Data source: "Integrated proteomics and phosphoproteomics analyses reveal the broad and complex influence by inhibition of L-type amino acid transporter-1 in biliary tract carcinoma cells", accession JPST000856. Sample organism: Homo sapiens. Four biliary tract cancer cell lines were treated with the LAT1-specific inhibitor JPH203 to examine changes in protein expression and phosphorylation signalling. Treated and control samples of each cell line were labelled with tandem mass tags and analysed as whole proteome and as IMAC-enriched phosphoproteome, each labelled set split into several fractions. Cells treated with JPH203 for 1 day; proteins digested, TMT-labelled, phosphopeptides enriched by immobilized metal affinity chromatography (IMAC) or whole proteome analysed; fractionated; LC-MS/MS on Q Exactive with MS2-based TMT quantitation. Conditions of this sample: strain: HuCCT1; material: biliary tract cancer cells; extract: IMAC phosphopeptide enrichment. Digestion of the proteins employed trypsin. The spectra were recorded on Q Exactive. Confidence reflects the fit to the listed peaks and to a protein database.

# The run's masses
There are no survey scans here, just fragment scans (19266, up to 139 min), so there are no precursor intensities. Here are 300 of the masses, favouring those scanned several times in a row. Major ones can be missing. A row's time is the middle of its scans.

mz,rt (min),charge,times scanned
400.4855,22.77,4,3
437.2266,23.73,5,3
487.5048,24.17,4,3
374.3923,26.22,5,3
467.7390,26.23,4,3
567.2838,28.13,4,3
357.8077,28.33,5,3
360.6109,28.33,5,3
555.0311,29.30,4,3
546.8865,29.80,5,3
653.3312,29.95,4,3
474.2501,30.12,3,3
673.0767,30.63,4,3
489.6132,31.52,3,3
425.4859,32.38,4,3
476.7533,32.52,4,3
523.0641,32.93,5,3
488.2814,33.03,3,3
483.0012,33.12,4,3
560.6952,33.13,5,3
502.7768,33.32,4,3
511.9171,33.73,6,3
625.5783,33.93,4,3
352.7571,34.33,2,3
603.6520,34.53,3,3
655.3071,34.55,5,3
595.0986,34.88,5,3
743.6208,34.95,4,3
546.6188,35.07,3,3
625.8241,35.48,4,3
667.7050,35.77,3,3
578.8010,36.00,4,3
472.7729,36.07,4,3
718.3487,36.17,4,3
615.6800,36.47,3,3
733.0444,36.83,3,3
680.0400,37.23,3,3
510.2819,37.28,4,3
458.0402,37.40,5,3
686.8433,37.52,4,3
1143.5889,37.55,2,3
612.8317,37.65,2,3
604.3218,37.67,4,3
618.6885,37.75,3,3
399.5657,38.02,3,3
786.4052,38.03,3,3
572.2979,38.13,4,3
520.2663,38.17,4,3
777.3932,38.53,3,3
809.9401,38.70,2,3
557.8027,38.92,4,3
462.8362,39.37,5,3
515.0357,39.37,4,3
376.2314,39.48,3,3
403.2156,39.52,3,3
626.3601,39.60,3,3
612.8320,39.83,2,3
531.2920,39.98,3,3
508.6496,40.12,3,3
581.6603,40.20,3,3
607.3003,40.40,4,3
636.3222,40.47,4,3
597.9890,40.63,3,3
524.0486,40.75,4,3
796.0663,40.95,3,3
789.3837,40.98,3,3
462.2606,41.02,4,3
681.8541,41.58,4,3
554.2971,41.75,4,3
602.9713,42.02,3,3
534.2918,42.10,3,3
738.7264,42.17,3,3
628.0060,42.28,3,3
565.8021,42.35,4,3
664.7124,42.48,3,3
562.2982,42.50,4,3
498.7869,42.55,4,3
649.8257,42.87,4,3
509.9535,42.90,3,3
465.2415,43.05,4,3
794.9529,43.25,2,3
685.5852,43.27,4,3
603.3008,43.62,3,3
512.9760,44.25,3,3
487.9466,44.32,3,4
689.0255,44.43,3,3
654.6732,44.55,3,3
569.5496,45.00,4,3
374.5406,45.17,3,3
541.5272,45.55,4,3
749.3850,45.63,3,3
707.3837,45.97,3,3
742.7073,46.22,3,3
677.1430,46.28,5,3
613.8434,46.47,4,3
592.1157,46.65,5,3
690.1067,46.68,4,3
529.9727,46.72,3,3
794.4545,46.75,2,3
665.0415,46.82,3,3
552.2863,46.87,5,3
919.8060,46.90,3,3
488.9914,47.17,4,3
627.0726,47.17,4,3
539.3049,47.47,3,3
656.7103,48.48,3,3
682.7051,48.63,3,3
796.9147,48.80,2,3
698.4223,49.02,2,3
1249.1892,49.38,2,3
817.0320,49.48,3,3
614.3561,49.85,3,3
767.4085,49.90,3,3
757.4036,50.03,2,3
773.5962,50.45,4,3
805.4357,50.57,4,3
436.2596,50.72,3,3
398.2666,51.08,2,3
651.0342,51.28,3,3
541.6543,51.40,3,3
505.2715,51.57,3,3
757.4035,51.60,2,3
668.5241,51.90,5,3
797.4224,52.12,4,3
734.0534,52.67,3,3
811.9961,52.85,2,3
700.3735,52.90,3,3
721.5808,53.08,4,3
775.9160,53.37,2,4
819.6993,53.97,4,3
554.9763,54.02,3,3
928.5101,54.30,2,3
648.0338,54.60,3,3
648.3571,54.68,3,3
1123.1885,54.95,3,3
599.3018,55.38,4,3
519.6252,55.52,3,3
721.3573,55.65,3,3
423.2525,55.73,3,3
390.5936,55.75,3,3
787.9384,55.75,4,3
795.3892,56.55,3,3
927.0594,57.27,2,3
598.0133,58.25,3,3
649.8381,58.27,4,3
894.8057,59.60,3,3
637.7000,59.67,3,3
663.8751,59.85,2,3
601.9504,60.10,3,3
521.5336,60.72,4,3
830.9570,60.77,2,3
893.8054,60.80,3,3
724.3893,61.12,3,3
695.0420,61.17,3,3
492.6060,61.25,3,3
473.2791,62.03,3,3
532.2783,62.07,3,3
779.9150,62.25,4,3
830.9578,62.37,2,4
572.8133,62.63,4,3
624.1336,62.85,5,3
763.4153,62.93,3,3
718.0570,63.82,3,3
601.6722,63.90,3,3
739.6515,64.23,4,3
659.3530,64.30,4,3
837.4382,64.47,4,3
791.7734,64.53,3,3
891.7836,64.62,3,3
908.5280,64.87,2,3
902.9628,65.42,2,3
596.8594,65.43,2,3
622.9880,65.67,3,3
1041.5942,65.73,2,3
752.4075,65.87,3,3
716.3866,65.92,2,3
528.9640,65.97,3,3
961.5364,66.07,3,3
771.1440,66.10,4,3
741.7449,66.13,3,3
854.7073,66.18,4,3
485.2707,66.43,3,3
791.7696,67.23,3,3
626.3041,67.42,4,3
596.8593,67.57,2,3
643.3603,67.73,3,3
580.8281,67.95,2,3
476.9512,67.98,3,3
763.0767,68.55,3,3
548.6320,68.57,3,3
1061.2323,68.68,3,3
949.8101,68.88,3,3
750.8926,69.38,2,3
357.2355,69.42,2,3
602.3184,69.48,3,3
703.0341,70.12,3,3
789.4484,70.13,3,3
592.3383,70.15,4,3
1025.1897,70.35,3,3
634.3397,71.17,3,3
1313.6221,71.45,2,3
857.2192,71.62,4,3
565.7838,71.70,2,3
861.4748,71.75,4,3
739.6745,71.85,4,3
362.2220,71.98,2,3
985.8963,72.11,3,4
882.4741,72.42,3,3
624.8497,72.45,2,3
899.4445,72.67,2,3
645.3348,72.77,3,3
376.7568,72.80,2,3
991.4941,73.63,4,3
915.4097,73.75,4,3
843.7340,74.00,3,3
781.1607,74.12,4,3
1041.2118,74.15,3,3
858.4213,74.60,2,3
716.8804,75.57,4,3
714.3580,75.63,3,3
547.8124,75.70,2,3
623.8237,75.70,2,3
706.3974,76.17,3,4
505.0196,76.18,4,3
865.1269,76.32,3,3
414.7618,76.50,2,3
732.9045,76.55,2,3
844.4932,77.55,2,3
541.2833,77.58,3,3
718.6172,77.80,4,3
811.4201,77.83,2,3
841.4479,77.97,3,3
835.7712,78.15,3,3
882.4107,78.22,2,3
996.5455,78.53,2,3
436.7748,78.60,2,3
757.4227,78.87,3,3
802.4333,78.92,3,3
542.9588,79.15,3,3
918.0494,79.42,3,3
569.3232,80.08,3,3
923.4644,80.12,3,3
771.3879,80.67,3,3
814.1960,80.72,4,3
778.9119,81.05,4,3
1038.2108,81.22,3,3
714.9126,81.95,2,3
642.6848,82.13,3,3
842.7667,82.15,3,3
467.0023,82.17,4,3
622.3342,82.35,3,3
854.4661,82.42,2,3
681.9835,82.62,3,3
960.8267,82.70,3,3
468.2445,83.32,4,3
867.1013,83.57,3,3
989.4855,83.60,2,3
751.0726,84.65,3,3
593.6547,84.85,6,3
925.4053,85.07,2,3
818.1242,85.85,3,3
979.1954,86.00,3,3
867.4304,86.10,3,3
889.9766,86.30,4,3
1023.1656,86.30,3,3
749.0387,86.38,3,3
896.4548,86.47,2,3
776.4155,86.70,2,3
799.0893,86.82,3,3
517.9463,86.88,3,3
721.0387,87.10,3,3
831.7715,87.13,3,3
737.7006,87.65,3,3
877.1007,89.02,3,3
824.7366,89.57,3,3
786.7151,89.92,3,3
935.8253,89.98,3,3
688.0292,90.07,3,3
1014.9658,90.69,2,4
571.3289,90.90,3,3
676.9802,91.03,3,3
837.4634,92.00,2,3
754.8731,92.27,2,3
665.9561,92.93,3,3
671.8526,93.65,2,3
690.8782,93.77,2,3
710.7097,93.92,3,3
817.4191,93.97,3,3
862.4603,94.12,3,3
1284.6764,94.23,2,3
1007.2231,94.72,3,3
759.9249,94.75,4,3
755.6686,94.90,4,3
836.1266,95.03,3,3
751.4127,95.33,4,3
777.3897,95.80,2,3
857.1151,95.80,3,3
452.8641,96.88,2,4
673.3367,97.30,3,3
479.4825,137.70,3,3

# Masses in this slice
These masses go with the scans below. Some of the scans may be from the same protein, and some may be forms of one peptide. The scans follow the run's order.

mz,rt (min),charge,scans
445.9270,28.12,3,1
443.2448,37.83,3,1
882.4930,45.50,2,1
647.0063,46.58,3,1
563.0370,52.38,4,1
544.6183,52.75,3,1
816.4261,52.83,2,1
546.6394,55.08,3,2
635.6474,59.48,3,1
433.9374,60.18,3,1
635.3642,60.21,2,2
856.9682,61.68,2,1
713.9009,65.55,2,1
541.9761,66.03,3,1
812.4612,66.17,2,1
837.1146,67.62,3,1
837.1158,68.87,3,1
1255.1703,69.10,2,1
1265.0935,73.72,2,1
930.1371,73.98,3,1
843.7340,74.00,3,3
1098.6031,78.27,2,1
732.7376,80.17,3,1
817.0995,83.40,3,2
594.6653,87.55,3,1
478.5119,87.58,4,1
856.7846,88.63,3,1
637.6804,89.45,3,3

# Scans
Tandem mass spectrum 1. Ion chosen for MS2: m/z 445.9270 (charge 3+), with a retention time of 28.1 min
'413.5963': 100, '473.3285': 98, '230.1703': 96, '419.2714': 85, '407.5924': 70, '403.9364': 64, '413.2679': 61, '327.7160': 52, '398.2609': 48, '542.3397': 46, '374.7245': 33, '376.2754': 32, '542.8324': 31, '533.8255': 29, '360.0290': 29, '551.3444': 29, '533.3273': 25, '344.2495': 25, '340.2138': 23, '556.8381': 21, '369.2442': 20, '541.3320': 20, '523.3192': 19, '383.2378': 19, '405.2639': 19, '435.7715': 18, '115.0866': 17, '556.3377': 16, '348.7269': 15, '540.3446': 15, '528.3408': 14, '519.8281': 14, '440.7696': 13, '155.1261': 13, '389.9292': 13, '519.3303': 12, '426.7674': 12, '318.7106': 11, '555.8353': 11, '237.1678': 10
ID: [+229.1629]-RPGRS[+79.9663]PK[+229.1629] (confidence 99%)
Interpreted peaks:
376.2754  y1
473.3285  y2
237.1678  y2^2
540.3446  b3
348.7269  b4^2
426.7674  y6-H3PO4^2
523.3192  b3-NH3
340.2138  b4-NH3^2
383.2378  b5-H3PO4^2
413.2679  parent-H3PO4^3
230.1703  intact tag

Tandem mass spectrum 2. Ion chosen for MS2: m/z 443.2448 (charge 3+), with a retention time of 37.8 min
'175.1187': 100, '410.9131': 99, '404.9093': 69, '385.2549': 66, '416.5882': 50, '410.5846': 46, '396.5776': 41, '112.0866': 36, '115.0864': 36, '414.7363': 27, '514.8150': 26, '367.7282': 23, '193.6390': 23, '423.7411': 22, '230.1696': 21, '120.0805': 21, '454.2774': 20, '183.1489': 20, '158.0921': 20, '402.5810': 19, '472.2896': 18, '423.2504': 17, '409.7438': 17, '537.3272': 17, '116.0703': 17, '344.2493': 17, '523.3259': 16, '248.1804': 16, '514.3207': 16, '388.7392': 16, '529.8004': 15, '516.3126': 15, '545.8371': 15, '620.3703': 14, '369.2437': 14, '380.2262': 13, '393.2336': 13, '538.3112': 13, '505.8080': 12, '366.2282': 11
ID: [+229.1629]-RFSRS[+79.9663]PIR (confidence 99%)
Interpreted peaks:
175.1187  y1
385.2549  y3
193.6390  b1^2
620.3703  b3
388.7392  b4^2
158.0921  y1-NH3
454.2774  y4-H3PO4
516.3126  b2-NH3
380.2262  b4-NH3^2
423.2504  b5-H3PO4^2
410.5846  parent-H3PO4^3
112.0866  immonium R-NH3
120.0805  immonium F
230.1696  intact tag

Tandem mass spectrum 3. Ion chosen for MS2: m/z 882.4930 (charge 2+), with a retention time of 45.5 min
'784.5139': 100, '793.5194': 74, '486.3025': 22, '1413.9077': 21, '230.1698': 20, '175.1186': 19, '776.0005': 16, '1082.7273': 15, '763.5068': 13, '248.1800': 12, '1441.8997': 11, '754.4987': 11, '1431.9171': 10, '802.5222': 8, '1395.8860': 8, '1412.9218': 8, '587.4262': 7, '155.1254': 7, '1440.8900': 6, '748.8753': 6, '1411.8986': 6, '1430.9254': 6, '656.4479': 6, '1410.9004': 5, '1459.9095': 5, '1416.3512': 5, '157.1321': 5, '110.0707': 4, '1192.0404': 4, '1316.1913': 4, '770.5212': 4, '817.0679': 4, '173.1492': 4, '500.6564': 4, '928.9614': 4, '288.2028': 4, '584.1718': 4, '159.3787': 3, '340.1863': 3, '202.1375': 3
ID: [+229.1629]-K[+229.1629]S[+79.9663]K[+229.1629]S[+79.9663]PTLR (confidence 90%)
Interpreted peaks:
175.1186  y1
288.2028  y2
486.3025  y4
587.4262  b1
656.4479  b2-H3PO4
230.1698  intact tag

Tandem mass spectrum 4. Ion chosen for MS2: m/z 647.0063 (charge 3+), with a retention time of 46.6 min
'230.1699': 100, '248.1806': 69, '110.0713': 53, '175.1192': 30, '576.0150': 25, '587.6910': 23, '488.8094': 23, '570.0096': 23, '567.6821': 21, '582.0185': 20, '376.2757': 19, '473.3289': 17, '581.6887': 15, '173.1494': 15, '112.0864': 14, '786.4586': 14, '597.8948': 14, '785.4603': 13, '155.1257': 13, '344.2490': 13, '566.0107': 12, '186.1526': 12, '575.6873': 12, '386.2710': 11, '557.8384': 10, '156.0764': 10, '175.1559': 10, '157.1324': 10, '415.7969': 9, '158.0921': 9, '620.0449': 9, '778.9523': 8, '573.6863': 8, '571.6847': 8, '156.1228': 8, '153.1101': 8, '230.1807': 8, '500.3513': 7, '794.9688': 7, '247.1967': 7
ID: unidentified

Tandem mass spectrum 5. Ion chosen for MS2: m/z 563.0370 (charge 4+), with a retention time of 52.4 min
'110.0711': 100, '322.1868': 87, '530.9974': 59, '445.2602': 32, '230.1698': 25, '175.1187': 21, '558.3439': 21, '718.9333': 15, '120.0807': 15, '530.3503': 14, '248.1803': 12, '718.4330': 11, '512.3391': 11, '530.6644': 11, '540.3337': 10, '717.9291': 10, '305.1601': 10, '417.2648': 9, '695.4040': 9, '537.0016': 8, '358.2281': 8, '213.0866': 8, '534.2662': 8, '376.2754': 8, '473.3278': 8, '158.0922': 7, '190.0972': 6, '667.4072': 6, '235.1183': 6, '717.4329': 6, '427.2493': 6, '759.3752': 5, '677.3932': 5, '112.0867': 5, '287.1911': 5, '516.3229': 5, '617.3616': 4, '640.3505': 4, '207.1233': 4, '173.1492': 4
ID: [+229.1629]-GASLHHGRPHLGS[+79.9663]VPDFR (confidence 99%)
Interpreted peaks:
175.1187  y1
322.1868  y2
534.2662  y4
287.1911  b1
358.2281  b2
445.2602  b3
558.3439  b4
695.4040  b5
640.3505  b10^2
158.0922  y1-NH3
305.1601  y2-NH3
759.3752  y7-H3PO4
427.2493  b3-H2O
540.3337  b4-H2O
677.3932  b5-H2O
417.2648  a3
530.3503  a4
667.4072  a5
207.1233  PH-CO internal
213.0866  PD internal
235.1183  PH internal
110.0711  immonium H
112.0867  immonium R-NH3
120.0807  immonium F
230.1698  intact tag

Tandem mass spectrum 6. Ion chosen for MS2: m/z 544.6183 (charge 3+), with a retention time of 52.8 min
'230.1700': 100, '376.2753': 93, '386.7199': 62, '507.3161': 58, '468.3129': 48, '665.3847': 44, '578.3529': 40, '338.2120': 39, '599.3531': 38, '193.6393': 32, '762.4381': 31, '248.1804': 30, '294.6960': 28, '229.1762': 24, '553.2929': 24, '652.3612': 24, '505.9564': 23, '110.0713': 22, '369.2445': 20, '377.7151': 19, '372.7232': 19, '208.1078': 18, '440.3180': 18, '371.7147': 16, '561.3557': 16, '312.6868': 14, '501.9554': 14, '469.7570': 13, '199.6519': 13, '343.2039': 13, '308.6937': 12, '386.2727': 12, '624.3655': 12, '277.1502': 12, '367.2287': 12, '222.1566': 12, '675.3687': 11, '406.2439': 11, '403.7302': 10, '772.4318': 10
ID: [+229.1629]-RVMS[+79.9663]SPSAMK[+229.1629] (confidence 80%); [+229.1629]-RVMSS[+79.9663]PSAMK[+229.1629] (confidence 15%)
The peaks do not settle the modification site.
Interpreted peaks (best match):
376.2753  y1
507.3161  y2
578.3529  y3
665.3847  y4
762.4381  y5
386.2727  b1
193.6393  b1^2
308.6937  b3^2
468.3129  b2-NH3
599.3531  b3-NH3
343.2039  b4-H3PO4^2
772.4318  b5-H3PO4
386.7199  b5-H3PO4^2
230.1700  intact tag

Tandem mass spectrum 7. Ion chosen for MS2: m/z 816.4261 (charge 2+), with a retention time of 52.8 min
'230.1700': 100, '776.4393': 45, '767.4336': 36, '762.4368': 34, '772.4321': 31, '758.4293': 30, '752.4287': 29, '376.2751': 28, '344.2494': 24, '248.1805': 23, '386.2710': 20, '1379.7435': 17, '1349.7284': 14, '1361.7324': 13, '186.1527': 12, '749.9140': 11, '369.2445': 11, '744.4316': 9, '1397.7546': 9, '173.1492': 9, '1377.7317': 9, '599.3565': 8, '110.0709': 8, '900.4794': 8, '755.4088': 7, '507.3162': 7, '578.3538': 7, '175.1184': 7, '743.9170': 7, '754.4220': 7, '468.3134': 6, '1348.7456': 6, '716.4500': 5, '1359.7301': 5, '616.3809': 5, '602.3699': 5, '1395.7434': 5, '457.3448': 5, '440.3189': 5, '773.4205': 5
ID: [+229.1629]-RVMSS[+79.9663]PSAMK[+229.1629] (confidence 90%); [+229.1629]-RVMS[+79.9663]SPSAMK[+229.1629] (confidence 10%)
The peaks do not settle the modification site.
Interpreted peaks (best match):
376.2751  y1
507.3162  y2
578.3538  y3
762.4368  y5
386.2710  b1
616.3809  b3
744.4316  y5-H2O
468.3134  b2-NH3
599.3565  b3-NH3
772.4321  b5-H3PO4
457.3448  a2
767.4336  parent-H3PO4^2
230.1700  intact tag

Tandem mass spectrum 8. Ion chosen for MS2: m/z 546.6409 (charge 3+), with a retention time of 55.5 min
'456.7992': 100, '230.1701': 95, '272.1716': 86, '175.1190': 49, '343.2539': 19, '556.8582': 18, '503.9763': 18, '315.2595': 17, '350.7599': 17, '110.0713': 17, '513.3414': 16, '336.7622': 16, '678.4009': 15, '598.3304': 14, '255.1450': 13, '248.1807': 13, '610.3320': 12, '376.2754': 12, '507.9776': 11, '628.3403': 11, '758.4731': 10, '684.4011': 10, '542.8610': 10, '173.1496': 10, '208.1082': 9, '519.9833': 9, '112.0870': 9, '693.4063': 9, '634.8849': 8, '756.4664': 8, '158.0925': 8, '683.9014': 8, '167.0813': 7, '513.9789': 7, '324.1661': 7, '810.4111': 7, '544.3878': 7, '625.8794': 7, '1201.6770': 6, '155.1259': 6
ID: [+229.1629]-IK[+229.1629]PN[+0.9840]LS[+79.9663]SSPR (confidence 75%)
Interpreted peaks:
175.1190  y1
272.1716  y2
343.2539  b1
350.7599  b2^2
456.7992  b4^2
513.3414  b5^2
158.0925  y1-NH3
255.1450  y2-NH3
628.3403  y6-H3PO4
634.8849  b8-H3PO4^2
315.2595  a1
513.9789  parent-H3PO4^3
112.0870  immonium R-NH3
230.1701  intact tag

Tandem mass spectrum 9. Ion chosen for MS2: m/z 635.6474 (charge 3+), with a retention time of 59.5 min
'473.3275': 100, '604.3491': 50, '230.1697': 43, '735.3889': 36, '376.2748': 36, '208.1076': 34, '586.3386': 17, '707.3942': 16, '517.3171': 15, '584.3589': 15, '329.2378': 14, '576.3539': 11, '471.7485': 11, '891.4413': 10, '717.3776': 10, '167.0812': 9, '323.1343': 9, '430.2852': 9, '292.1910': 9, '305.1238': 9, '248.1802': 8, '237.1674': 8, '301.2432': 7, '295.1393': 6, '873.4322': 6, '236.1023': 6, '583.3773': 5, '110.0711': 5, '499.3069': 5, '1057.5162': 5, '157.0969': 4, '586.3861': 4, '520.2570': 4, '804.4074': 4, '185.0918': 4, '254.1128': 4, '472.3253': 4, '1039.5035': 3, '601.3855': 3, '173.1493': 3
ID: [+229.1629]-VTSSMSS[+79.9663]PSMQPK[+229.1629] (confidence 85%); [+229.1629]-VTSSMSSPS[+79.9663]MQPK[+229.1629] (confidence 10%); [+229.1629]-VTSSMS[+79.9663]SPSMQPK[+229.1629] (confidence 5%)
The peaks do not settle the modification site.
Interpreted peaks (best match):
376.2748  y1
473.3275  y2
237.1674  y2^2
601.3855  y3
329.2378  b1
430.2852  b2
517.3171  b3
604.3491  b4
735.3889  b5
583.3773  y3-H2O
584.3589  y3-NH3
499.3069  b3-H2O
586.3386  b4-H2O
717.3776  b5-H2O
804.4074  b6-H2O
891.4413  b7-H3PO4
301.2432  a1
576.3539  a4
707.3942  a5
157.0969  PS-CO internal
167.0812  PS-H2O internal
185.0918  PS internal
230.1697  intact tag

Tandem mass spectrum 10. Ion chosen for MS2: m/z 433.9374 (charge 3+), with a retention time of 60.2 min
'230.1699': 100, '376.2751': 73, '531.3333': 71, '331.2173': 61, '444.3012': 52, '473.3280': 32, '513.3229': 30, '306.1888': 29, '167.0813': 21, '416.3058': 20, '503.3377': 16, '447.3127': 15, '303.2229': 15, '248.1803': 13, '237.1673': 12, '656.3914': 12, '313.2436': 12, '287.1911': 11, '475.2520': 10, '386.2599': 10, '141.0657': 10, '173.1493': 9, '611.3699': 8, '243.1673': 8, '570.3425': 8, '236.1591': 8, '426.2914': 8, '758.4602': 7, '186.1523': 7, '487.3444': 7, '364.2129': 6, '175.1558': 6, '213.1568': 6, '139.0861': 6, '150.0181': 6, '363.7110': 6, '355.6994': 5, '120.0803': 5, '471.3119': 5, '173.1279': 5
ID: [+229.1629]-GLAALDGPK[+229.1629] (confidence 95%)
Interpreted peaks:
376.2751  y1
473.3280  y2
237.1673  y2^2
758.4602  y5
287.1911  b1
471.3119  b3
513.3229  y3-NH3
230.1699  intact tag

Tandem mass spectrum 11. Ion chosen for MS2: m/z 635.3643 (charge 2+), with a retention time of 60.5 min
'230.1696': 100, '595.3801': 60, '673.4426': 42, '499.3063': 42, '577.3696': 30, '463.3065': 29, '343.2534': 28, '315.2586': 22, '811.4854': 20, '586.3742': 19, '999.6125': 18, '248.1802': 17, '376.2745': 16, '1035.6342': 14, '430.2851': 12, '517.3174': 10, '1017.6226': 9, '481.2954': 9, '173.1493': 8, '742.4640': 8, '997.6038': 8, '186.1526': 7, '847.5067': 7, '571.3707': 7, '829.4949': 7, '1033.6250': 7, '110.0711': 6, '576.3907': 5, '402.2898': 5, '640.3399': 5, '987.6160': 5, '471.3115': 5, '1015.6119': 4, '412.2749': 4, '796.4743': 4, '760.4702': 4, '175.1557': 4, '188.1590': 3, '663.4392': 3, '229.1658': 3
ID: [+229.1629]-LSS[+79.9663]PISK[+229.1629] (confidence 95%)
Interpreted peaks:
376.2745  y1
463.3065  y2
576.3907  y3
673.4426  y4
343.2534  b1
430.2851  b2
742.4640  y5-H3PO4
829.4949  y6-H3PO4
412.2749  b2-H2O
499.3063  b3-H3PO4
796.4743  b6-H3PO4
315.2586  a1
402.2898  a2
586.3742  parent-H3PO4^2
230.1696  intact tag

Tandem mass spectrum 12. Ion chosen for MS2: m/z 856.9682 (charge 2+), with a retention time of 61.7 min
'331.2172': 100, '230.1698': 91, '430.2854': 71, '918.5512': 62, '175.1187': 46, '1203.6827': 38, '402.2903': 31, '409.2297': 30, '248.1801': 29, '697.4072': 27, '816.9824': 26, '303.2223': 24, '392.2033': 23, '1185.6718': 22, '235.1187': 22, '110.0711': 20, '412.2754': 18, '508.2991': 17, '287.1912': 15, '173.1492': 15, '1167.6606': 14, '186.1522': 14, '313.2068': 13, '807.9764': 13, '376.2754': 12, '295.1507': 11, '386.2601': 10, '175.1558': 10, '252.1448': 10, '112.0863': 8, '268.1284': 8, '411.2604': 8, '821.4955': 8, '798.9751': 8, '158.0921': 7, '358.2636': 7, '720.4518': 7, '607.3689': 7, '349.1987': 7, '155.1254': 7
ID: [+229.1629]-TVPST[+79.9663]PTLVVPHR (confidence 80%); [+229.1629]-TVPS[+79.9663]TPTLVVPHR (confidence 20%)
The peaks do not settle the modification site.
Interpreted peaks (best match):
175.1187  y1
409.2297  y3
508.2991  y4
607.3689  y5
720.4518  y6
821.4955  y7
918.5512  y8
331.2172  b1
430.2854  b2
158.0921  y1-NH3
295.1507  y2-NH3
392.2033  y3-NH3
1185.6718  y11-H3PO4
412.2754  b2-H2O
697.4072  b5-H3PO4
303.2223  a1
402.2903  a2
807.9764  parent-H3PO4^2
235.1187  PH internal
411.2604  PTLV internal
110.0711  immonium H
112.0863  immonium R-NH3
230.1698  intact tag

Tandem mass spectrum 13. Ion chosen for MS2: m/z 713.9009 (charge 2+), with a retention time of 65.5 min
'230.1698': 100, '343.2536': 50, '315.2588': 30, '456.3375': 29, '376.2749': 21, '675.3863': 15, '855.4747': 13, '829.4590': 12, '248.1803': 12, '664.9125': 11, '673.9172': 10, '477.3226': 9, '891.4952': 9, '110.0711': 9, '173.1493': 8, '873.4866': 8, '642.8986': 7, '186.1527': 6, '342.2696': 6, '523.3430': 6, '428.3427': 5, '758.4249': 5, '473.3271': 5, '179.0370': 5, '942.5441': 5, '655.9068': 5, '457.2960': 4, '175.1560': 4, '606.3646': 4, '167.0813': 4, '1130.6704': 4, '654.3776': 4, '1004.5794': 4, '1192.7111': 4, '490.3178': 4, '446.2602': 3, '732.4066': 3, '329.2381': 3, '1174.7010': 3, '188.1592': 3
ID: [+229.1629]-ILPTS[+79.9663]ETK[+229.1629] (confidence 90%); [+229.1629]-ILPT[+79.9663]SETK[+229.1629] (confidence 10%)
The peaks do not settle the modification site.
Interpreted peaks (best match):
376.2749  y1
477.3226  y2
606.3646  y3
343.2536  b1
456.3375  b2
675.3863  y4-H3PO4
873.4866  y6-H3PO4
315.2588  a1
428.3427  a2
664.9125  parent-H3PO4^2
230.1698  intact tag

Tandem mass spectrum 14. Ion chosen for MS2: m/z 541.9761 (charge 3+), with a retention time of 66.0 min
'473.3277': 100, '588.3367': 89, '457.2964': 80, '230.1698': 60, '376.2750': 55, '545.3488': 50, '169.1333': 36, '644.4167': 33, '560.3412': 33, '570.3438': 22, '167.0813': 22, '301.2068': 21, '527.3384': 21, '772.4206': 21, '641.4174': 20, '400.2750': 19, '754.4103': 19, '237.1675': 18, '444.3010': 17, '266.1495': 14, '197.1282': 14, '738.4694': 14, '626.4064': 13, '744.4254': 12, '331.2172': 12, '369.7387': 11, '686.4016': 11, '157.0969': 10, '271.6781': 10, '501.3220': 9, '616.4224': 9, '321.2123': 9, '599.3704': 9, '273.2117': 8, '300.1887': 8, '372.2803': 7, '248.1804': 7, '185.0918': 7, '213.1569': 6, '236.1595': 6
ID: [+229.1629]-TITVPVSGS[+79.9663]PK[+229.1629] (confidence 98%)
Interpreted peaks:
376.2750  y1
473.3277  y2
237.1675  y2^2
331.2172  b1
444.3010  b2
545.3488  b3
644.4167  b4
271.6781  y3-H3PO4^2
599.3704  y4-H3PO4
300.1887  y4-H3PO4^2
686.4016  y5-H3PO4
527.3384  b3-H2O
626.4064  b4-H2O
616.4224  a4
230.1698  intact tag

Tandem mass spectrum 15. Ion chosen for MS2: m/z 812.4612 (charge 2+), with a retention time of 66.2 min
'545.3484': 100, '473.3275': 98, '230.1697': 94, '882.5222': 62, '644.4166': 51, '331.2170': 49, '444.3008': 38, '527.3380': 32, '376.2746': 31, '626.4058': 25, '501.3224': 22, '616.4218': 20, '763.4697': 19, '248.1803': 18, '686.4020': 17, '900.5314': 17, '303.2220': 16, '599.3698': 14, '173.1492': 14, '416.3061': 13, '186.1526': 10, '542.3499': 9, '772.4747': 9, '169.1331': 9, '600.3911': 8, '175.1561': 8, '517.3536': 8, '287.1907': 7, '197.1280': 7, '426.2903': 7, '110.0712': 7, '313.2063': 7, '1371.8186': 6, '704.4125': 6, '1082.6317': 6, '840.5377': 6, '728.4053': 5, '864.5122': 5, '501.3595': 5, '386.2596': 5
Same neutral mass as scan 14, at another charge and at about the same time. Recurring here: scan 14's b1, b2, b3, b4, y1 and y2.
ID: [+229.1629]-TITVPVSGS[+79.9663]PK[+229.1629] (confidence 98%)
Interpreted peaks:
376.2746  y1
473.3275  y2
331.2170  b1
444.3008  b2
545.3484  b3
644.4166  b4
840.5377  b6
542.3499  y3-H3PO4
599.3698  y4-H3PO4
686.4020  y5-H3PO4
882.5222  y7-H3PO4
1082.6317  y9-H3PO4
426.2903  b2-H2O
527.3380  b3-H2O
626.4058  b4-H2O
303.2220  a1
416.3061  a2
517.3536  a3
616.4218  a4
763.4697  parent-H3PO4^2
169.1331  VP-CO internal
197.1280  VP internal
230.1697  intact tag

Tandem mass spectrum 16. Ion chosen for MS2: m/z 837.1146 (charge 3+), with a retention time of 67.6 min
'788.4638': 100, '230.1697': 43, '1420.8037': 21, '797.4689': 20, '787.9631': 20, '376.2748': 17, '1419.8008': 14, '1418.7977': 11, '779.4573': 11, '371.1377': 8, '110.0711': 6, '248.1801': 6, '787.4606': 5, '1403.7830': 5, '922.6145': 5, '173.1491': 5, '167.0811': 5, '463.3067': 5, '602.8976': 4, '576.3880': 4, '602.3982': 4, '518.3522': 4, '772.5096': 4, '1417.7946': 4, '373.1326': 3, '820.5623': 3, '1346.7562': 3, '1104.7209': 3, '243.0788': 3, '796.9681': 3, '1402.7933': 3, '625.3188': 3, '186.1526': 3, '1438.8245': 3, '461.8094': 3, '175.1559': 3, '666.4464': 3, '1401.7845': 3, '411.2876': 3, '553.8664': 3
ID: [+229.1629]-ASPVTTS[+79.9663]PTAATTQNPVLSK[+229.1629] (confidence 30%); [+229.1629]-ASPVTT[+79.9663]SPTAATTQNPVLSK[+229.1629] (confidence 10%); [+229.1629]-ASPVT[+79.9663]TSPTAATTQNPVLSK[+229.1629] (confidence 5%); [+229.1629]-AS[+79.9663]PVTTSPTAATTQNPVLSK[+229.1629] (confidence 5%)
The peaks do not settle the modification site.
Interpreted peaks (best match):
376.2748  y1
463.3067  y2
576.3880  y3
772.5096  y5
230.1697  intact tag

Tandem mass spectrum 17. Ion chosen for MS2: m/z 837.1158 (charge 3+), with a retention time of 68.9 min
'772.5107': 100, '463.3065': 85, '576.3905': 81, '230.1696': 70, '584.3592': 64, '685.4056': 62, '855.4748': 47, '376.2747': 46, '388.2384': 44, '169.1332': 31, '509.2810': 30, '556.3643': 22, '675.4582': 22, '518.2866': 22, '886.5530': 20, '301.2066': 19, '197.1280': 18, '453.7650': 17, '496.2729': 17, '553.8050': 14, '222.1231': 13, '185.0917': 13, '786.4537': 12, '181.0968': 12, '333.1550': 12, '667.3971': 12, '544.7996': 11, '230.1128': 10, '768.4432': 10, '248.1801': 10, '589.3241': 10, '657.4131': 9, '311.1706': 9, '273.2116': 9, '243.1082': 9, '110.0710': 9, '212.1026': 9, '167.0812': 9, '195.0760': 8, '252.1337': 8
ID: [+229.1629]-ASPVTTS[+79.9663]PTAATTQNPVLSK[+229.1629] (confidence 90%)
Interpreted peaks:
376.2747  y1
463.3065  y2
576.3905  y3
675.4582  y4
772.5107  y5
886.5530  y6
301.2066  b1
388.2384  b2
584.3592  b4
685.4056  b5
786.4537  b6
667.3971  b5-H2O
768.4432  b6-H2O
855.4748  b7-H3PO4
273.2116  a1
556.3643  a4
657.4131  a5
167.0812  SP-H2O internal
169.1332  PV-CO internal
185.0917  SP internal
197.1280  PV internal
212.1026  NP internal
230.1128  TQ internal
243.1082  QN internal
311.1706  NPV internal
230.1696  intact tag

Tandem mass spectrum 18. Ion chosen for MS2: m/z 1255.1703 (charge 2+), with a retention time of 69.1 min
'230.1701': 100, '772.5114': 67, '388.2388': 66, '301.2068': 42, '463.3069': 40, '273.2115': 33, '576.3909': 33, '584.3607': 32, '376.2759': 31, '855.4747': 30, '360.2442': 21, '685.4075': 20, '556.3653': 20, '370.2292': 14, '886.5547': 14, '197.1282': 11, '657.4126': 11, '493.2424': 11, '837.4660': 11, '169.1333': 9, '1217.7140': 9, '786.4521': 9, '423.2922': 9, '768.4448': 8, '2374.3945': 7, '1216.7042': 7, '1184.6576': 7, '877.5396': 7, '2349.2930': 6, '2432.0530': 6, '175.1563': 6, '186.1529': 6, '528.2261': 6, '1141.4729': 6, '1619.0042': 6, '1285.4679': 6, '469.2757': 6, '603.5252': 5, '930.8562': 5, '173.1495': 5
Same neutral mass as scan 17, at another charge and at about the same time. Recurring here: that scan's b4, b5, b6, y1, y2, y3, y5 and y6.
ID: [+229.1629]-ASPVTTS[+79.9663]PTAATTQNPVLSK[+229.1629] (confidence 90%); [+229.1629]-ASPVTTSPT[+79.9663]AATTQNPVLSK[+229.1629] (confidence 5%)
The peaks do not settle the modification site.
Interpreted peaks (best match):
376.2759  y1
463.3069  y2
576.3909  y3
772.5114  y5
886.5547  y6
1216.7042  y9
301.2068  b1
388.2388  b2
584.3607  b4
685.4075  b5
786.4521  b6
370.2292  b2-H2O
768.4448  b6-H2O
855.4747  b7-H3PO4
273.2115  a1
360.2442  a2
556.3653  a4
657.4126  a5
169.1333  PV-CO internal
197.1282  PV internal
230.1701  intact tag
1217.7140  y9 13C

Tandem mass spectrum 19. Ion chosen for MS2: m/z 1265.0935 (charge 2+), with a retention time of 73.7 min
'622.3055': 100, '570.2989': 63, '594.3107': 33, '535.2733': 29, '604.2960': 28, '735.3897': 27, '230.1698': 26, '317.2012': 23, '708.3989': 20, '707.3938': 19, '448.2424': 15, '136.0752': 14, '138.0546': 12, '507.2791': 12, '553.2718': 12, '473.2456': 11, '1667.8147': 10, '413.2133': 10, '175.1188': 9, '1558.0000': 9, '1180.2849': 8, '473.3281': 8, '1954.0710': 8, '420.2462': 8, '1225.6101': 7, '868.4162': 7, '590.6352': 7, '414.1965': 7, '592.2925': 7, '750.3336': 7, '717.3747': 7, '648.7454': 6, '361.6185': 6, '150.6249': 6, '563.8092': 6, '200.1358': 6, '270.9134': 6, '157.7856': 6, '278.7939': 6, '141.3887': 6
ID: [+229.1629]-SMSSIPPYPASSLASSS[+79.9663]PPGSGR (confidence 55%); [+229.1629]-SMSSIPPYPASS[+79.9663]LASSSPPGSGR (confidence 5%); [+229.1629]-SMSSIPPYPASSLAS[+79.9663]SSPPGSGR (confidence 5%); [+229.1629]-SMSSIPPYPAS[+79.9663]SLASSSPPGSGR (confidence 5%)
The peaks do not settle the modification site.
Interpreted peaks (best match):
175.1188  y1
473.2456  y5
570.2989  y6
317.2012  b1
448.2424  b2
535.2733  b3
622.3055  b4
735.3897  b5
553.2718  y6-NH3
604.2960  b4-H2O
717.3747  b5-H2O
420.2462  a2
507.2791  a3
594.3107  a4
707.3938  a5
136.0752  immonium Y
230.1698  intact tag

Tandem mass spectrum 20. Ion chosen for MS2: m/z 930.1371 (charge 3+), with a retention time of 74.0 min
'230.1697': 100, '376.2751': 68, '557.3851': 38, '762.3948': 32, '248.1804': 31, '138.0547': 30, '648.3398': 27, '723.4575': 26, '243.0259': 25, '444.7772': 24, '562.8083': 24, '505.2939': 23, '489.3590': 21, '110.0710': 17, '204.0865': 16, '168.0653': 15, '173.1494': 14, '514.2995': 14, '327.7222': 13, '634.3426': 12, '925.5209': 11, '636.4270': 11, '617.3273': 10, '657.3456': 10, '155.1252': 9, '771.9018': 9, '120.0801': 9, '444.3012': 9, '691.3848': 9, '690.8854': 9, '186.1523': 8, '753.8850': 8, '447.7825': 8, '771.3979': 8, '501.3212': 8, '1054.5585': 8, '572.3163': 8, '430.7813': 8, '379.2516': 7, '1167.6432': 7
ID: [+229.1629]-T[+79.9663]K[+229.1629]SHDDGNIDLESDSFLK[+229.1629] (confidence 65%); [+229.1629]-TK[+229.1629]S[+79.9663]HDDGNIDLESDSFLK[+229.1629] (confidence 30%)
The peaks do not settle the modification site.
Interpreted peaks (best match):
376.2751  y1
489.3590  y2
636.4270  y3
723.4575  y4
925.5209  y6
1054.5585  y7
1167.6432  y8
379.2516  b3-H3PO4^2
447.7825  b4-H3PO4^2
505.2939  b5-H3PO4^2
562.8083  b6-H3PO4^2
648.3398  b8-H3PO4^2
762.3948  b10-H3PO4^2
110.0710  immonium H
120.0801  immonium F
230.1697  intact tag

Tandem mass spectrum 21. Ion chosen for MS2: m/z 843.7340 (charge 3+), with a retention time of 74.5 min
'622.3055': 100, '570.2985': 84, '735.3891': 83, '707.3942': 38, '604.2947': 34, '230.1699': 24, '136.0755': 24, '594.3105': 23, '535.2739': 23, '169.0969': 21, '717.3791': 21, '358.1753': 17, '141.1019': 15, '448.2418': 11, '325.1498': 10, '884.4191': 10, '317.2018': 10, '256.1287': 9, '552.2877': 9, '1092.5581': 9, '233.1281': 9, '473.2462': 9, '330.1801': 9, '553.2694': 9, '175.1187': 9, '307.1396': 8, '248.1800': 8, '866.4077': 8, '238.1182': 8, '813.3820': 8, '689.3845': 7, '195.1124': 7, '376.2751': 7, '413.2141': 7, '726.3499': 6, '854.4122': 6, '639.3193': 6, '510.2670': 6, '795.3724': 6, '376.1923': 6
ID: [+229.1629]-SMSSIPPYPASSLASSS[+79.9663]PPGSGR (confidence 95%)
Interpreted peaks:
175.1187  y1
376.1923  y4
473.2462  y5
570.2985  y6
317.2018  b1
448.2418  b2
535.2739  b3
622.3055  b4
735.3891  b5
1092.5581  b8
552.2877  y6-H2O
553.2694  y6-NH3
639.3193  y7-H3PO4
726.3499  y8-H3PO4
813.3820  y9-H3PO4
884.4191  y10-H3PO4
604.2947  b4-H2O
717.3791  b5-H2O
594.3105  a4
707.3942  a5
141.1019  PA-CO internal
169.0969  PA internal
195.1124  PP internal
238.1182  PAS-H2O internal
256.1287  PAS internal
358.1753  PPY internal
136.0755  immonium Y
230.1699  intact tag

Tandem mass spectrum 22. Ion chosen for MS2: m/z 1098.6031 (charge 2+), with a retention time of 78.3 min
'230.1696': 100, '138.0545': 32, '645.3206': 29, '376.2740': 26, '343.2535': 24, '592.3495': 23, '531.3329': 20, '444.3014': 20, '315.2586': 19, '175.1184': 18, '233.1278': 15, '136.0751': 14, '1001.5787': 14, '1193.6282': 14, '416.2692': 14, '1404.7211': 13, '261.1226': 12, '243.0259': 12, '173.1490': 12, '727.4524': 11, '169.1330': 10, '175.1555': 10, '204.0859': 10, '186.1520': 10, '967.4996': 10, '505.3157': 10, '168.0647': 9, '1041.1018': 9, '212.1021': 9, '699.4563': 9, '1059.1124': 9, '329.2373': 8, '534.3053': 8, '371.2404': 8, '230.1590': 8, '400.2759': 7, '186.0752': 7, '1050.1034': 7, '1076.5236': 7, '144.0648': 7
ID: [+229.1629]-LTSPVTSIS[+79.9663]PIQASEK[+229.1629] (confidence 55%); [+229.1629]-LTSPVT[+79.9663]SISPIQASEK[+229.1629] (confidence 25%); [+229.1629]-LTSPVTS[+79.9663]ISPIQASEK[+229.1629] (confidence 20%)
The peaks do not settle the modification site.
Interpreted peaks (best match):
376.2740  y1
505.3157  y2
592.3495  y3
1001.5787  y7
343.2535  b1
444.3014  b2
531.3329  b3
727.4524  b5
315.2586  a1
699.4563  a5
230.1696  intact tag

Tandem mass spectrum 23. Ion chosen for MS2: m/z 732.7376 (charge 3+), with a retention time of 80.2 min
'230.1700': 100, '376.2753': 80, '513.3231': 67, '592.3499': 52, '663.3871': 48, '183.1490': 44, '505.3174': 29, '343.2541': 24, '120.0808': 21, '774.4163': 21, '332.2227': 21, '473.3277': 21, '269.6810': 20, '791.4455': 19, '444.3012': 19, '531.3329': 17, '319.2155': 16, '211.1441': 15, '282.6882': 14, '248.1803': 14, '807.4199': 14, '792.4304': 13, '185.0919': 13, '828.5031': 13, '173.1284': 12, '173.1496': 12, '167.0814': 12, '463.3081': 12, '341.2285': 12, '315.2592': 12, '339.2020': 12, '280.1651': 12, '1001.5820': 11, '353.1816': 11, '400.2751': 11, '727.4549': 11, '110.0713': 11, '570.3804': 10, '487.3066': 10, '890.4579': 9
ID: [+229.1629]-LTSPVTSIS[+79.9663]PIQASEK[+229.1629] (confidence 65%); [+229.1629]-LTSPVTS[+79.9663]ISPIQASEK[+229.1629] (confidence 30%)
The peaks do not settle the modification site.
Interpreted peaks (best match):
376.2753  y1
505.3174  y2
592.3499  y3
663.3871  y4
791.4455  y5
1001.5820  y7
343.2541  b1
444.3012  b2
531.3329  b3
727.4549  b5
828.5031  b6
487.3066  y2-H2O
774.4163  y5-NH3
513.3231  b3-H2O
315.2592  a1
167.0814  SP-H2O internal
183.1490  PI-CO internal
185.0919  SP internal
211.1441  PI internal
339.2020  PIQ internal
230.1700  intact tag

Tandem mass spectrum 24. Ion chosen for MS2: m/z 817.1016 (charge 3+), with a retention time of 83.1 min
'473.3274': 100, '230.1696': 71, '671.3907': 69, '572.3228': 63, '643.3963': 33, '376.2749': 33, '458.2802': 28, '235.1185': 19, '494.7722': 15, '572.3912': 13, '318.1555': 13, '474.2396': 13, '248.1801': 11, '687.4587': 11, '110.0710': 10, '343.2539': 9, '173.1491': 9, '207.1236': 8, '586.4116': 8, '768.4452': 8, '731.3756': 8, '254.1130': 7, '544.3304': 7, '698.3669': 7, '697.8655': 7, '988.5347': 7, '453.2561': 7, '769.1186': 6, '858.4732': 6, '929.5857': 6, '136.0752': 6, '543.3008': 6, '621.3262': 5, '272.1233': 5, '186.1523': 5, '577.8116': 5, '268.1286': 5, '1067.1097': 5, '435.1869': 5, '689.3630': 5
ID: [+229.1629]-LDNVPHT[+79.9663]PSSYIETLPK[+229.1629] (confidence 99%)
Interpreted peaks:
376.2749  y1
473.3274  y2
586.4116  y3
687.4587  y4
929.5857  y6
343.2539  b1
458.2802  b2
572.3228  b3
671.3907  b4
768.4452  b5
453.2561  b6^2
988.5347  b7-H3PO4
494.7722  b7-H3PO4^2
543.3008  b8-H3PO4^2
544.3304  a3
643.3963  a4
207.1236  PH-CO internal
235.1185  PH internal
254.1130  PSS-H2O internal
272.1233  PSS internal
435.1869  PSSY internal
110.0710  immonium H
136.0752  immonium Y
230.1696  intact tag

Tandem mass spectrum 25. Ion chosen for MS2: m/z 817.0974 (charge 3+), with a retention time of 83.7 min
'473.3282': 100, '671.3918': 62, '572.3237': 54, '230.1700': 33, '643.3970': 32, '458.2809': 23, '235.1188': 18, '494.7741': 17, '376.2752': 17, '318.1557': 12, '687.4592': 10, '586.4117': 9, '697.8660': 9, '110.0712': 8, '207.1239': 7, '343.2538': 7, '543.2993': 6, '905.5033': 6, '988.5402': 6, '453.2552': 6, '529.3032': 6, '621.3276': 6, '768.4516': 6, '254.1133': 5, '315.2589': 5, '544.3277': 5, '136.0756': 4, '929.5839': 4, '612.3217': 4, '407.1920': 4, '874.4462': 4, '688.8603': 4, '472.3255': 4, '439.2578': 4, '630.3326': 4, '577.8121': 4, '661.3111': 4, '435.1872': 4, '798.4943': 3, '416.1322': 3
Same precursor as scan 24. The peaks in common include scan 24's b4, b5, b6^2, y1, y2, y3, y4 and y6.
ID: [+229.1629]-LDNVPHT[+79.9663]PSSYIETLPK[+229.1629] (confidence 99%)
Interpreted peaks:
376.2752  y1
473.3282  y2
586.4117  y3
687.4592  y4
929.5839  y6
343.2538  b1
458.2809  b2
572.3237  b3
671.3918  b4
768.4516  b5
905.5033  b6
453.2552  b6^2
798.4943  y5-H2O
988.5402  b7-H3PO4
494.7741  b7-H3PO4^2
543.2993  b8-H3PO4^2
630.3326  b10-H3PO4^2
315.2589  a1
544.3277  a3
643.3970  a4
207.1239  PH-CO internal
235.1188  PH internal
416.1322  PHT[+79.9663] internal
435.1872  PSSY internal
110.0712  immonium H
136.0756  immonium Y
230.1700  intact tag

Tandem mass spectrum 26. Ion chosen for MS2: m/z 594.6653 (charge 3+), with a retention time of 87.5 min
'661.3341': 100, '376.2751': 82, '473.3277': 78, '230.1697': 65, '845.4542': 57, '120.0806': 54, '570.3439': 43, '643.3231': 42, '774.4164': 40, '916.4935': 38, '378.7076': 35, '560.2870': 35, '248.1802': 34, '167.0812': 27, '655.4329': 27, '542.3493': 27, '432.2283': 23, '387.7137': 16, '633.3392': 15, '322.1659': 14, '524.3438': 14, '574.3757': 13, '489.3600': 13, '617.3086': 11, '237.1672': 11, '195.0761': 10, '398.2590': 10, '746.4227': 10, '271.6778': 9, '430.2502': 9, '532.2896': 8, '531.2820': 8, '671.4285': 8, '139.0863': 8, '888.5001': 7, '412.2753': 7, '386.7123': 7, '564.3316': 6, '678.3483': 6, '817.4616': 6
ID: [+229.1629]-SDQTLAALLS[+79.9663]PK[+229.1629] (confidence 99%)
Interpreted peaks:
376.2751  y1
473.3277  y2
237.1672  y2^2
432.2283  b2
560.2870  b3
661.3341  b4
774.4164  b5
845.4542  b6
916.4935  b7
542.3493  y3-H3PO4
271.6778  y3-H3PO4^2
655.4329  y4-H3PO4
643.3231  b4-H2O
532.2896  a3
633.3392  a4
746.4227  a5
817.4616  a6
888.5001  a7
230.1697  intact tag

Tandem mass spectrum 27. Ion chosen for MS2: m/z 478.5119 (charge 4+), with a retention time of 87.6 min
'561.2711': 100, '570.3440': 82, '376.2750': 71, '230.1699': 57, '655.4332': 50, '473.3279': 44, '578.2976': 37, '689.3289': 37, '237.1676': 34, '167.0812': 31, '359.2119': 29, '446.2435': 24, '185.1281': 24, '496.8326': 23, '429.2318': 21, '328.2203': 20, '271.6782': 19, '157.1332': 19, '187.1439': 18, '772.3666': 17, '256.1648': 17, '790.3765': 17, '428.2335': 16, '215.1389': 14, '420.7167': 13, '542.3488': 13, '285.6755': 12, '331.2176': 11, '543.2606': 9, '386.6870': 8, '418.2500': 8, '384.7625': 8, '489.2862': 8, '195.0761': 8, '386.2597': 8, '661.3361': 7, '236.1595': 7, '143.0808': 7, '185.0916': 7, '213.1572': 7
Relative to scan 26, this peptide measures about 129.04 Da heavier. Recurring here: that scan's y1, y2 and y2^2. Shifted by that mass: scan 26's b2 to 561.2711 (b3 here), b3 to 689.3289 (b4 here), b4 to 790.3765 (b5 here).
ID: [+229.1629]-ESDQTLAALLS[+79.9663]PK[+229.1629] (confidence 99%)
Interpreted peaks:
376.2750  y1
473.3279  y2
237.1676  y2^2
359.2119  b1
446.2435  b2
561.2711  b3
689.3289  b4
790.3765  b5
542.3488  y3-H3PO4
271.6782  y3-H3PO4^2
655.4332  y4-H3PO4
328.2203  y4-H3PO4^2
384.7625  y5-H3PO4^2
428.2335  b2-H2O
543.2606  b3-H2O
772.3666  b5-H2O
331.2176  a1
418.2500  a2
661.3361  a4
143.0808  AA internal
157.1332  LA-CO internal
185.1281  LA internal
187.1439  TL-CO internal
215.1389  TL internal
256.1648  LAA internal
230.1699  intact tag

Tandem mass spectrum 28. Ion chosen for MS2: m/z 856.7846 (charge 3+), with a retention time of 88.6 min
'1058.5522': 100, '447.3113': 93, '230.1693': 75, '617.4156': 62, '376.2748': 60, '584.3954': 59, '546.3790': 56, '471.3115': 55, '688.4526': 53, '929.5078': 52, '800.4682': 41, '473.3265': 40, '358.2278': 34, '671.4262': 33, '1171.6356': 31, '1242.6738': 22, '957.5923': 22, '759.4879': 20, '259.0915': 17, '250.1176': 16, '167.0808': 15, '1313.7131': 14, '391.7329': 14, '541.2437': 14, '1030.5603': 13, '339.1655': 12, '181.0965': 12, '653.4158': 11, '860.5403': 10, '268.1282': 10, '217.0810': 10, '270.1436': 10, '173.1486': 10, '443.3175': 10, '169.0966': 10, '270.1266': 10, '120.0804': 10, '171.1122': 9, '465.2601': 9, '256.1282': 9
ID: [+229.1629]-GAILSEEELAAMS[+79.9663]PTAAAVAK[+229.1629] (confidence 99%)
Interpreted peaks:
376.2748  y1
447.3113  y2
546.3790  y3
617.4156  y4
688.4526  y5
759.4879  y6
860.5403  y7
957.5923  y8
358.2278  b2
471.3115  b3
584.3954  b4
671.4262  b5
800.4682  b6
929.5078  b7
1058.5522  b8
1171.6356  b9
1242.6738  b10
1313.7131  b11
653.4158  b5-H2O
443.3175  a3
1030.5603  a8
171.1122  AV internal
217.0810  SE internal
259.0915  EE internal
270.1436  PTA internal
230.1693  intact tag

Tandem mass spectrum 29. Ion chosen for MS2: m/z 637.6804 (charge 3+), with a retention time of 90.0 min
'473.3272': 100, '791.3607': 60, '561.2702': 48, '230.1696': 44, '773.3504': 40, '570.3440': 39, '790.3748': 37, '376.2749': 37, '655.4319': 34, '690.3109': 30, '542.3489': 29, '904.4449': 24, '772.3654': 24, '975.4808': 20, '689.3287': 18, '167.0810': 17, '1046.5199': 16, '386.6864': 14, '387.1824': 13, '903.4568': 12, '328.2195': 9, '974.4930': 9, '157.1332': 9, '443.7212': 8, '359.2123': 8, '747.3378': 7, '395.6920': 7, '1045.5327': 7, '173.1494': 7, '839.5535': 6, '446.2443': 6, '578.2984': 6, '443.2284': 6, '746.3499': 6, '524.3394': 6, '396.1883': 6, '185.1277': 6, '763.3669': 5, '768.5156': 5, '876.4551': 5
Same neutral mass as scan 27, in a different charge state, but 2 min later. Shared peaks include scan 27's b1, b2, b3, b4, b5, y1 and y2.
ID: [+229.1629]-ESDQTLAALLS[+79.9663]PK[+229.1629] (confidence 99%)
Interpreted peaks:
376.2749  y1
473.3272  y2
359.2123  b1
446.2443  b2
561.2702  b3
689.3287  b4
790.3748  b5
903.4568  b6
974.4930  b7
1045.5327  b8
542.3489  y3-H3PO4
655.4319  y4-H3PO4
328.2195  y4-H3PO4^2
768.5156  y5-H3PO4
839.5535  y6-H3PO4
772.3654  b5-H2O
773.3504  b5-NH3
157.1332  LA-CO internal
185.1277  LA internal
230.1696  intact tag

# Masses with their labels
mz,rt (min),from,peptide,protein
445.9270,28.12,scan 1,[+229.1629]-RPGRS[+79.9663]PK[+229.1629],PRP4K
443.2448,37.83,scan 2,[+229.1629]-RFSRS[+79.9663]PIR,SON
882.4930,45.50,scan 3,[+229.1629]-K[+229.1629]S[+79.9663]K[+229.1629]S[+79.9663]PTLR,PRP4K
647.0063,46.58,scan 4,unassigned,-
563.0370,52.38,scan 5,[+229.1629]-GASLHHGRPHLGS[+79.9663]VPDFR,PPFIA1
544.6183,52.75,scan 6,[+229.1629]-RVMS[+79.9663]SPSAMK[+229.1629] (site uncertain),BARD1
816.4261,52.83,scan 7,[+229.1629]-RVMSS[+79.9663]PSAMK[+229.1629] (site uncertain),BARD1
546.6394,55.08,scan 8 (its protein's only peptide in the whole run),[+229.1629]-IK[+229.1629]PN[+0.9840]LS[+79.9663]SSPR (uncertain),"LCOR, if the peptide is right (rests on one peptide)"
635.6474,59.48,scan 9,[+229.1629]-VTSSMSS[+79.9663]PSMQPK[+229.1629] (site uncertain),PPFIA1
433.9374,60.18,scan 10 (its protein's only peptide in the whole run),[+229.1629]-GLAALDGPK[+229.1629],CYP4X1 (rests on one peptide)
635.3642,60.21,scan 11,[+229.1629]-LSS[+79.9663]PISK[+229.1629],BARD1 (or a close relative)
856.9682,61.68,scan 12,[+229.1629]-TVPST[+79.9663]PTLVVPHR (site uncertain),TPR
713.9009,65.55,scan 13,[+229.1629]-ILPTS[+79.9663]ETK[+229.1629] (site uncertain),SON
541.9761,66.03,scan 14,[+229.1629]-TITVPVSGS[+79.9663]PK[+229.1629],EMSY
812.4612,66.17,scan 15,[+229.1629]-TITVPVSGS[+79.9663]PK[+229.1629],EMSY
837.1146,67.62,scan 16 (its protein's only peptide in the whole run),[+229.1629]-ASPVTTS[+79.9663]PTAATTQNPVLSK[+229.1629] (only a guess),"LCOR (or a close relative), if the peptide is right (rests on one peptide)"
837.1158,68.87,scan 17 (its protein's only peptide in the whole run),[+229.1629]-ASPVTTS[+79.9663]PTAATTQNPVLSK[+229.1629],LCOR (or a close relative) (rests on one peptide)
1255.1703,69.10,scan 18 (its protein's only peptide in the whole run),[+229.1629]-ASPVTTS[+79.9663]PTAATTQNPVLSK[+229.1629] (site uncertain),LCOR (or a close relative) (rests on one peptide)
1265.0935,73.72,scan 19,[+229.1629]-SMSSIPPYPASSLASSS[+79.9663]PPGSGR (uncertain),"PPFIA1, if the peptide is right"
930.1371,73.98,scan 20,[+229.1629]-T[+79.9663]K[+229.1629]SHDDGNIDLESDSFLK[+229.1629] (site uncertain),SON
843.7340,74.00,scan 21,[+229.1629]-SMSSIPPYPASSLASSS[+79.9663]PPGSGR,PPFIA1
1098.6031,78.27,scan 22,[+229.1629]-LTSPVTSIS[+79.9663]PIQASEK[+229.1629] (site uncertain),EMSY
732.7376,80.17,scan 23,[+229.1629]-LTSPVTSIS[+79.9663]PIQASEK[+229.1629] (site uncertain),EMSY
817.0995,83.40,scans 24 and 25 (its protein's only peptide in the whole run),[+229.1629]-LDNVPHT[+79.9663]PSSYIETLPK[+229.1629],NAP1L4 (rests on one peptide)
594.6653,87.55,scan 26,[+229.1629]-SDQTLAALLS[+79.9663]PK[+229.1629],SON
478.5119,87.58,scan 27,[+229.1629]-ESDQTLAALLS[+79.9663]PK[+229.1629],SON
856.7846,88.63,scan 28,[+229.1629]-GAILSEEELAAMS[+79.9663]PTAAAVAK[+229.1629],TPR
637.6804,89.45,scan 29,[+229.1629]-ESDQTLAALLS[+79.9663]PK[+229.1629],SON

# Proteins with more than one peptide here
- Scans 1 and 3: 2 peptides of Serine/threonine-protein kinase PRP4 homolog (PRP4K, Q13523). These scans cover residues 238-245 and 345-351 of its 1007 residues.
- Scans 2, 13, 20, 26, 27 and 29: 5 peptides of Protein SON (SON, P18583). These scans cover residues 140-157, 1566-1573, 1687-1699 and 2027-2034 of its 2426 residues.
- Scans 5, 9 and 21: 3 peptides of Liprin-alpha-1 (PPFIA1, Q13136). These scans cover residues 518-535, 677-699 and 1166-1178 of its 1202 residues. Scan 19 may belong here too.
- Scans 6, 7 and 11: 2 peptides of BRCA1-associated RING domain protein 1 (BARD1, Q99728). These scans cover residues 328-334 and 406-415 of its 777 residues. 1 of the peptides could also come from a close relative.
- Scans 12 and 28: 2 peptides of Nucleoprotein TPR (TPR, P12270). These scans cover residues 367-387 and 2133-2145 of its 2363 residues.
- Scans 14, 15, 22 and 23: 2 peptides of BRCA2-interacting transcriptional repressor EMSY (EMSY, Q7Z589). These scans cover residues 230-240 and 1128-1143 of its 1322 residues.